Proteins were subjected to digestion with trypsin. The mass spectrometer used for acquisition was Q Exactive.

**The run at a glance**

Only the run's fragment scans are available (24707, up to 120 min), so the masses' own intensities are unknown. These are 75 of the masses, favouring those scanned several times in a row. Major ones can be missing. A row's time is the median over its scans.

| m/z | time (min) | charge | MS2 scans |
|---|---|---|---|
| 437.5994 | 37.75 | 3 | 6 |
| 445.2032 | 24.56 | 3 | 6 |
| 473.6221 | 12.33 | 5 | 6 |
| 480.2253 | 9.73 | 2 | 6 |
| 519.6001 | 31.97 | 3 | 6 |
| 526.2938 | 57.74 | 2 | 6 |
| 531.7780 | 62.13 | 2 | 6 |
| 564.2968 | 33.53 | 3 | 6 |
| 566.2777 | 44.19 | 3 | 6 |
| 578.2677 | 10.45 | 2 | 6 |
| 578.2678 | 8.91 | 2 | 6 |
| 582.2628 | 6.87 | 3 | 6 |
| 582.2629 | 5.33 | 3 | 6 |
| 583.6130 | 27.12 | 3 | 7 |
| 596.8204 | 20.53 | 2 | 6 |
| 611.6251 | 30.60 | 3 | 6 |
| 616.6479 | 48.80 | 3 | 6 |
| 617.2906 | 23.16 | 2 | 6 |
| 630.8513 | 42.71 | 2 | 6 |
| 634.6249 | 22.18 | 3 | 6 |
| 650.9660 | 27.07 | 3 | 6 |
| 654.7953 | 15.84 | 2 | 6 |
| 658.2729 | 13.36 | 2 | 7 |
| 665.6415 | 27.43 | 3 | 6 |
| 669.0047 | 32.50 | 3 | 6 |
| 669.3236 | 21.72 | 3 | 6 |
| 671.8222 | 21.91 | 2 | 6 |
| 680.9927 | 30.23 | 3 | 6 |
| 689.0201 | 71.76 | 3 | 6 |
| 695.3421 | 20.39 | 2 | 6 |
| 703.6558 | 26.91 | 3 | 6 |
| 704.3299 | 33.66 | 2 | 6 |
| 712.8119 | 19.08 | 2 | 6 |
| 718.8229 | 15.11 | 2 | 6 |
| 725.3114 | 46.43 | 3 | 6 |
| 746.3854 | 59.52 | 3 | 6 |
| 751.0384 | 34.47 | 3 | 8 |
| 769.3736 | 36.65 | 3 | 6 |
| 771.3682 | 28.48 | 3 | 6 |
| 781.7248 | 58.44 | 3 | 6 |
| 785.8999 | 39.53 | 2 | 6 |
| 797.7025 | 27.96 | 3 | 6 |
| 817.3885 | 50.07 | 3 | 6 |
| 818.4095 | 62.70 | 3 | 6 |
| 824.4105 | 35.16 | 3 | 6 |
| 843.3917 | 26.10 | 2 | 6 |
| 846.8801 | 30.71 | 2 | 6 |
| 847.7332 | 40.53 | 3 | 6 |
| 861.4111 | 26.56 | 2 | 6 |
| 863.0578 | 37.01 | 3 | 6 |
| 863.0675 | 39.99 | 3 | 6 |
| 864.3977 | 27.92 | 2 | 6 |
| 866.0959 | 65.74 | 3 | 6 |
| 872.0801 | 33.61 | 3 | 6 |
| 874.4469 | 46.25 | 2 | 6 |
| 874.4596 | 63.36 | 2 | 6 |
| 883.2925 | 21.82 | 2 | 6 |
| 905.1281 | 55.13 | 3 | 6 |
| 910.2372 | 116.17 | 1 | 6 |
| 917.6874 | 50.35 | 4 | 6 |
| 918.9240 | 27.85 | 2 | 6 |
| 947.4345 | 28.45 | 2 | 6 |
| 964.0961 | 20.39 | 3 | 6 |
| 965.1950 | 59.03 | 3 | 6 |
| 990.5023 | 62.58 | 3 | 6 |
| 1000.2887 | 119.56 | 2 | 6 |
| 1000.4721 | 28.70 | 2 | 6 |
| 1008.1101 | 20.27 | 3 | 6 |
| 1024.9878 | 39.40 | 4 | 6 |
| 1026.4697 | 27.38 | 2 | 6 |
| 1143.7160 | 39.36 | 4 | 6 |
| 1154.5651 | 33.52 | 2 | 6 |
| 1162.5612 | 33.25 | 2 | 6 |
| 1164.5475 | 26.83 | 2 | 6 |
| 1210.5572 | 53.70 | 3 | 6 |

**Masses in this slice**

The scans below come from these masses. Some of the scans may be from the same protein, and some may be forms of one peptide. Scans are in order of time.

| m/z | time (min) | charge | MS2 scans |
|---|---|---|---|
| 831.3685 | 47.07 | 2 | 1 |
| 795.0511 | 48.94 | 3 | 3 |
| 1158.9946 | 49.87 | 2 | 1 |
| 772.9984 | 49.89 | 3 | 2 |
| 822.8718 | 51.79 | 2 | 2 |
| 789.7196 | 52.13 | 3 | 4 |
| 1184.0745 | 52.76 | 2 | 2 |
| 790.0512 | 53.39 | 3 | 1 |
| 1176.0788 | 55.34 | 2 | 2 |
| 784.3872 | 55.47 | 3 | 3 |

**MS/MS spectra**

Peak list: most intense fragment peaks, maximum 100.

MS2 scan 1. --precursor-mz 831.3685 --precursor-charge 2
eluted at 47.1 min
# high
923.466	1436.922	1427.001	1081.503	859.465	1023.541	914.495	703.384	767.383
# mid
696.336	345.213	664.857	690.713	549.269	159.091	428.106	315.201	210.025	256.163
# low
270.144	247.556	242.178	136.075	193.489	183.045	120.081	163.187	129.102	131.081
Ranking:
#1 SGWDEYGVAFGM[Oxidation]PTK at M+1 (confidence 0.90)
Peak assignments:
ion	m/z
y3	345.213
y5	549.269
y6	696.336
y7	767.383
y9	923.466
y1-H2O	129.102
y9-CH4SO	859.465
immonium F	120.081
immonium Y	136.075
immonium W	159.091

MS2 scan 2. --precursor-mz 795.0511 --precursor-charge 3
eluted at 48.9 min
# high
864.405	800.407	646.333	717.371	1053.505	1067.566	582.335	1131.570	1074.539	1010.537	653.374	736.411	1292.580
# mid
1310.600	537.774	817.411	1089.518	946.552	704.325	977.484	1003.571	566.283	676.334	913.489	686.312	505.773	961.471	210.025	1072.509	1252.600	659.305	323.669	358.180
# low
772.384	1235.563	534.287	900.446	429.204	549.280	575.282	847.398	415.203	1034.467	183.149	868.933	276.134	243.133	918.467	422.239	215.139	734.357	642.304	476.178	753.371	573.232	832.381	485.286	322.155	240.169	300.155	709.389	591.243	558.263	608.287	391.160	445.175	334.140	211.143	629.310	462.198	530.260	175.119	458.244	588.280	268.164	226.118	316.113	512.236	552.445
Ranking:
#1 LEGEFQITNGYGPIM[Oxidation]APQVM[Oxidation]R (confidence 0.99)
Peak assignments:
ion	m/z
y1	175.119
y2	322.155
y4	549.280
y5	646.333
y5++	323.669
y6	717.371
y7	864.405
y8	977.484
y9	1074.539
y9++	537.774
y10	1131.570
y10++	566.283
y12++	676.334
b2	243.133
b3	300.155
b4	429.204
b6	704.325
b7	817.411
b8	918.467
b10	1089.518
b11	1252.600
y4-CH4SO	485.286
y5-CH4SO	582.335
y5-NH3	629.310
y6-CH4SO	653.374
y7-CH4SO	800.407
y8-CH4SO	913.489
y9-CH4SO++	505.773
y10-CH4SO	1067.566
y10-CH4SO++	534.287
b5-H2O	558.263
b6-H2O	686.312
b8-H2O	900.446
b10-NH3	1072.509
b11-NH3	1235.563
b12-NH3	1292.580
a2	215.139
int(PI-CO)	183.149
int(PI)	211.143
int(PQ)	226.118
int(GPI)	268.164
int(FQ)	276.134
int(EGE)	316.113
int(GEF)	334.140
int(PIM[Oxidation])	358.180
int(GPIM[Oxidation])	415.203
int(GEFQ)	462.198

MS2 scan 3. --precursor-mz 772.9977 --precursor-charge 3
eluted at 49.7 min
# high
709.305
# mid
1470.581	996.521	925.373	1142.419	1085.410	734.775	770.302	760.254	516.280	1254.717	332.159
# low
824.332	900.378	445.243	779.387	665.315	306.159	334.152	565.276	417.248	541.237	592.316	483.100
Ranking:
#1 FWPAYIAPNDGC[Carbamidomethyl]TDPC[Carbamidomethyl]NYR (confidence 0.99)
Peak assignments:
ion	m/z
y5	709.305
y6	824.332
y7	925.373
y8	1085.410
y9	1142.419
y12++	734.775
y13++	770.302
b2	334.152
b5	665.315
a2	306.159
int(PAY)	332.159
int(PAYI)	445.243
int(PAYIA)	516.280

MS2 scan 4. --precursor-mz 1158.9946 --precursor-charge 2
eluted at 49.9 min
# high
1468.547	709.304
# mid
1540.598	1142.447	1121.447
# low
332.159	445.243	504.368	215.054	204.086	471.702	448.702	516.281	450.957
Ranking:
#1 FWPAYIAPNDGC[Carbamidomethyl]TDPC[Carbamidomethyl]NYR (confidence 0.60)
Peak assignments:
ion	m/z
y5	709.304
y9	1142.447
y12	1468.547
int(PAY)	332.159
int(PAYI)	445.243
int(PAYIA)	516.281

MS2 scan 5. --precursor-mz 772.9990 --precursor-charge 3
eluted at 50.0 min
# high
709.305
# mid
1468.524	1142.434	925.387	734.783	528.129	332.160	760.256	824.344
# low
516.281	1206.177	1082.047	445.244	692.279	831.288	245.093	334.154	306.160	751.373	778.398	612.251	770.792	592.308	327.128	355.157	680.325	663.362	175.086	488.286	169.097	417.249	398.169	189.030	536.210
The same precursor as scan 3 and at about the same time. Recurring here: that scan's b2, y5, y6, y7, y9 and y12++.
Ranking:
#1 FWPAYIAPNDGC[Carbamidomethyl]TDPC[Carbamidomethyl]NYR (confidence 0.90)
Peak assignments:
ion	m/z
y4	612.251
y5	709.305
y5++	355.157
y6	824.344
y7	925.387
y9	1142.434
y12++	734.783
b2	334.154
b6	778.398
y5-NH3	692.279
a2	306.160
int(PA)	169.097
int(PND)	327.128
int(PAY)	332.160
int(APND)	398.169
int(PAYI)	445.244
int(PAYIA)	516.281

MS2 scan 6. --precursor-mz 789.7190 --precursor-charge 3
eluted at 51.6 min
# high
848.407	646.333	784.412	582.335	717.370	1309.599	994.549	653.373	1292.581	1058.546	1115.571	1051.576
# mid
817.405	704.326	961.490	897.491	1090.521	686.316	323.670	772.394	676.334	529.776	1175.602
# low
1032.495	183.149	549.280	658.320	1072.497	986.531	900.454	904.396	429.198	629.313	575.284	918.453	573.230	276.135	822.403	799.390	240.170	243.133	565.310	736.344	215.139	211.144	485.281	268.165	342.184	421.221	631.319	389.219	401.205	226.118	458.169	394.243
Compared with scan 2, the neutral mass is about 16.00 Da lighter. Recurring here: that scan's b4, b6, b7, b8, y4, y5, y5++ and y6. Shifted by that mass, divided by the ion's charge: that scan's y7 to 848.407, y8 to 961.490, y9 to 1058.546, y9++ to 529.776, y10 to 1115.571.
Ranking:
#1 LEGEFQITNGYGPIMAPQVM[Oxidation]R (confidence 0.99)
Peak assignments:
ion	m/z
y3	421.221
y4	549.280
y5	646.333
y5++	323.670
y6	717.370
y7	848.407
y8	961.490
y9	1058.546
y9++	529.776
y10	1115.571
b2	243.133
b4	429.198
b6	704.326
b7	817.405
b8	918.453
b9	1032.495
b12	1309.599
y4-CH4SO	485.281
y5-CH4SO	582.335
y5-NH3	629.313
y6-CH4SO	653.373
y7-CH4SO	784.412
y8-CH4SO	897.491
y9-CH4SO	994.549
y10-CH4SO	1051.576
b6-H2O	686.316
b7-H2O	799.390
b10-NH3	1072.497
b12-NH3	1292.581
a2	215.139
a4	401.205
int(PI-CO)	183.149
int(PI)	211.144
int(PQ)	226.118
int(GPI)	268.165
int(FQ)	276.135
int(PIM)	342.184
int(FQI)	389.219

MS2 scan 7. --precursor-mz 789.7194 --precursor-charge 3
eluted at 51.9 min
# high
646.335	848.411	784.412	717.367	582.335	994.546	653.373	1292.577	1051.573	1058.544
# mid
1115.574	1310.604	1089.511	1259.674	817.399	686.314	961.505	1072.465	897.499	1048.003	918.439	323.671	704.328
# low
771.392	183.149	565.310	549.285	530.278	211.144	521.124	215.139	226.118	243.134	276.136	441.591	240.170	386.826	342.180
The same precursor as scan 6 and at about the same time. The peaks in common include that scan's y4, y5, y5++, y6, y7, y8, y9 and y10.
Ranking:
#1 LEGEFQITNGYGPIMAPQVM[Oxidation]R (confidence 0.99)
Peak assignments:
ion	m/z
y4	549.285
y5	646.335
y5++	323.671
y6	717.367
y7	848.411
y8	961.505
y9	1058.544
y10	1115.574
b2	243.134
b6	704.328
b7	817.399
b8	918.439
b10	1089.511
y5-CH4SO	582.335
y6-CH4SO	653.373
y7-CH4SO	784.412
y8-CH4SO	897.499
y9-CH4SO	994.546
y10-CH4SO	1051.573
b6-H2O	686.314
b12-NH3	1292.577
a2	215.139
int(PI-CO)	183.149
int(PI)	211.144
int(PQ)	226.118
int(FQ)	276.136

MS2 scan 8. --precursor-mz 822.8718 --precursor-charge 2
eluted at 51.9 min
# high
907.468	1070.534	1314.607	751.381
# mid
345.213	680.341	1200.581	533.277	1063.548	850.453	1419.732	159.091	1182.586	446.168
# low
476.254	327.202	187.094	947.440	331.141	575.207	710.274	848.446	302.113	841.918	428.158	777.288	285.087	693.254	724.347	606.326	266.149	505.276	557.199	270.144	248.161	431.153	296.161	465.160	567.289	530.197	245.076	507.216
Ranking:
#1 SGWDEYGVAFGMPTK (confidence 0.99)
Peak assignments:
ion	m/z
y2	248.161
y3	345.213
y4	476.254
y5	533.277
y6	680.341
y7	751.381
y8	850.453
y9	907.468
y10	1070.534
y12	1314.607
b3	331.141
b4	446.168
b5	575.207
y3-H2O	327.202
b4-H2O	428.158
b5-H2O	557.199
b7-H2O	777.288
int(DE)	245.076
int(WD)	302.113
int(WDE)	431.153
int(DEYG)	465.160
immonium W	159.091

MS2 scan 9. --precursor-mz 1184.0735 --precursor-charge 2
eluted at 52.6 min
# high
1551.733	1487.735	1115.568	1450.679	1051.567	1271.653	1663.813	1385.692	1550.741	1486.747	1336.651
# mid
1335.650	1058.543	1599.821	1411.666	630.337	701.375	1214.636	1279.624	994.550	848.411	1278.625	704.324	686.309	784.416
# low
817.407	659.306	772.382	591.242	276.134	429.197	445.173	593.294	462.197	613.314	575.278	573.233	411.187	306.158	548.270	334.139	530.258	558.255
The same neutral mass as scan 6, at another charge. A modification may sit on another residue here, which would move the fragments between the two sites. Recurring here: that scan's b4, b6, b7, y7, y9 and y10.
Ranking:
#1 LEGEFQITNGYGPIM[Oxidation]APQVMR (confidence 0.99)
Peak assignments:
ion	m/z
y2	306.158
y5	630.337
y6	701.375
y7	848.411
y9	1058.543
y10	1115.568
y11	1278.625
y12	1335.650
y14	1550.741
y15	1663.813
b4	429.197
b6	704.324
b7	817.407
y5-NH3	613.314
y7-CH4SO	784.416
y9-CH4SO	994.550
y10-CH4SO	1051.567
y11-CH4SO	1214.636
y12-CH4SO	1271.653
y13-CH4SO	1385.692
y14-CH4SO	1486.747
y15-CH4SO	1599.821
b4-H2O	411.187
b5-H2O	558.255
b6-H2O	686.309
int(GEF)	334.139
int(GEFQ)	462.197
y11 isotope	1279.624
y12 isotope	1336.651

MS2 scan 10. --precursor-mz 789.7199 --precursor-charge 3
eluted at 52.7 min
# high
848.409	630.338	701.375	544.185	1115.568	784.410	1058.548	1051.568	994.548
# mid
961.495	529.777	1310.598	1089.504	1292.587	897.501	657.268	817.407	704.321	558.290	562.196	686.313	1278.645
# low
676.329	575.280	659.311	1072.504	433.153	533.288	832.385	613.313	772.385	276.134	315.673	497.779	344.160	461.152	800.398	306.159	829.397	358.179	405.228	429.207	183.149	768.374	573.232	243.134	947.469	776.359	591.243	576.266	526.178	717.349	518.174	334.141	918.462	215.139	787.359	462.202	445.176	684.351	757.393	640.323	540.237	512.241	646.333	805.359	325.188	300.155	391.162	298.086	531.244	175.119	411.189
Same precursor as scan 7. A modification may sit on another residue here, which would move the fragments between the two sites. Shared peaks include that scan's b2, b6, b7, y7, y8, y9 and y10.
Ranking:
#1 LEGEFQITNGYGPIM[Oxidation]APQVMR (confidence 0.99)
Peak assignments:
ion	m/z
y1	175.119
y2	306.159
y3	405.228
y4	533.288
y5	630.338
y5++	315.673
y6	701.375
y7	848.409
y8	961.495
y9	1058.548
y9++	529.777
y10	1115.568
y10++	558.290
b2	243.134
b3	300.155
b5	576.266
b6	704.321
b7	817.407
b8	918.462
y5-NH3	613.313
y6-NH3	684.351
y7-CH4SO	784.410
y8-CH4SO	897.501
y9-CH4SO	994.548
y9-CH4SO++	497.779
y10-CH4SO	1051.568
b4-H2O	411.189
b6-H2O	686.313
b12-NH3	1292.587
a2	215.139
a6	676.329
int(FQ)	276.134
int(PQV)	325.188
int(GEF)	334.141
int(PIM[Oxidation])	358.179

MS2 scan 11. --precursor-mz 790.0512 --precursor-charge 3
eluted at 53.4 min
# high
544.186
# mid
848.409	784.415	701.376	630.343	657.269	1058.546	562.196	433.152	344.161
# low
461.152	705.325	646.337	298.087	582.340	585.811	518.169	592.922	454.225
Relative to scan 10, the neutral mass is about 0.99 Da heavier. The peaks in common include that scan's y5, y6, y7 and y9.
Ranking:
#1 LEGEFQITN[Deamidated]GYGPIM[Oxidation]APQVMR (confidence 0.50)
#2 LEGEFQITNGYGPIM[Oxidation]APQVMR at M+1 (confidence 0.05)
A deamidated peptide is hard to tell from a heavier isotope of the unmodified one.
Peak assignments under the best match:
ion	m/z
y5	630.343
y6	701.376
y7	848.409
y9	1058.546
y7-CH4SO	784.415

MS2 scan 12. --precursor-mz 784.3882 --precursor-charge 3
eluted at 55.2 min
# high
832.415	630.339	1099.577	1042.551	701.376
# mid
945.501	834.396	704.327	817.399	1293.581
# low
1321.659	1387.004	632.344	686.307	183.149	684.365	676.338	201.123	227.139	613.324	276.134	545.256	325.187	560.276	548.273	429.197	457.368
Compared with scan 9, this peptide measures about 15.99 Da lighter. Shared peaks include scan 9's b4, b6, b7, y5 and y6. Shifted by that mass: scan 9's y7 to 832.415, y9 to 1042.551, y10 to 1099.577.
Ranking:
#1 LEGEFQITNGYGPIMAPQVMR (confidence 0.90)
Peak assignments:
ion	m/z
y5	630.339
y6	701.376
y7	832.415
y8	945.501
y9	1042.551
y10	1099.577
b4	429.197
b6	704.327
b7	817.399
b6-H2O	686.307
int(FQ)	276.134
int(PQV)	325.187

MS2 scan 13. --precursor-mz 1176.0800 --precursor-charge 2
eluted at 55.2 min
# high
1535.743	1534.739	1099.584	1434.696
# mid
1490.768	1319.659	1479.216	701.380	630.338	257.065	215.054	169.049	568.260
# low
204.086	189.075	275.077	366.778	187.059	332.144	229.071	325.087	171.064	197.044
Same neutral mass as scan 12, at another charge and at about the same time. Recurring here: that scan's y5, y6 and y10.
Ranking:
#1 LEGEFQITNGYGPIMAPQVMR (confidence 0.90)
Peak assignments:
ion	m/z
y5	630.338
y6	701.380
y10	1099.584
y12	1319.659
y14	1534.739

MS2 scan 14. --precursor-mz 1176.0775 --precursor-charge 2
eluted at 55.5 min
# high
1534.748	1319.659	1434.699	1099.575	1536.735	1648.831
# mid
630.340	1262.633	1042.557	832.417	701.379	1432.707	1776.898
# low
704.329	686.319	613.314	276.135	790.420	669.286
The same neutral mass as scan 12, in a different charge state and at about the same time. The peaks in common include scan 12's b6, y5, y6, y7, y9 and y10.
Ranking:
#1 LEGEFQITNGYGPIMAPQVMR (confidence 0.90)
Peak assignments:
ion	m/z
y5	630.340
y6	701.379
y7	832.417
y9	1042.557
y10	1099.575
y11	1262.633
y12	1319.659
y14	1534.748
b6	704.329
y5-NH3	613.314
b6-H2O	686.319
int(FQ)	276.135

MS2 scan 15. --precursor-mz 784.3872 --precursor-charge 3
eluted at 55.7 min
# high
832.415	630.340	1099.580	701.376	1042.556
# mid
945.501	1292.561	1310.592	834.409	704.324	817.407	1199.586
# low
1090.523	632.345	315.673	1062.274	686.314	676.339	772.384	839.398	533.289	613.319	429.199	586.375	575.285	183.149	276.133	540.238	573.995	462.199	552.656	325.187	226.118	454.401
The same neutral mass as scan 14, at another charge and at about the same time. Recurring here: that scan's b6, y5, y6, y7, y9 and y10.
Ranking:
#1 LEGEFQITNGYGPIMAPQVMR (confidence 0.99)
Peak assignments:
ion	m/z
y4	533.289
y5	630.340
y5++	315.673
y6	701.376
y7	832.415
y8	945.501
y9	1042.556
y10	1099.580
b4	429.199
b6	704.324
b7	817.407
y5-NH3	613.319
b6-H2O	686.314
int(PQ)	226.118
int(FQ)	276.133
int(PQV)	325.187
int(GEFQ)	462.199

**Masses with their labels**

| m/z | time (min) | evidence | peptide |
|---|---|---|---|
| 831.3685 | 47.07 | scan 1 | SGWDEYGVAFGM[Oxidation]PTK at M+1 |
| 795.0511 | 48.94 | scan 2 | LEGEFQITNGYGPIM[Oxidation]APQVM[Oxidation]R |
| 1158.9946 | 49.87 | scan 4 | FWPAYIAPNDGC[Carbamidomethyl]TDPC[Carbamidomethyl]NYR (uncertain) |
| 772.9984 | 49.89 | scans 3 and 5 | FWPAYIAPNDGC[Carbamidomethyl]TDPC[Carbamidomethyl]NYR |
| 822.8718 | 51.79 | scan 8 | SGWDEYGVAFGMPTK |
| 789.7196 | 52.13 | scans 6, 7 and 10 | LEGEFQITNGYGPIM[Oxidation]APQVMR |
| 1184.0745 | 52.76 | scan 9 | LEGEFQITNGYGPIM[Oxidation]APQVMR |
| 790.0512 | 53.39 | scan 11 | LEGEFQITN[Deamidated]GYGPIM[Oxidation]APQVMR (uncertain) |
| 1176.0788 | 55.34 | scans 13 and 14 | LEGEFQITNGYGPIMAPQVMR |
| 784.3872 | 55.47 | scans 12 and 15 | LEGEFQITNGYGPIMAPQVMR |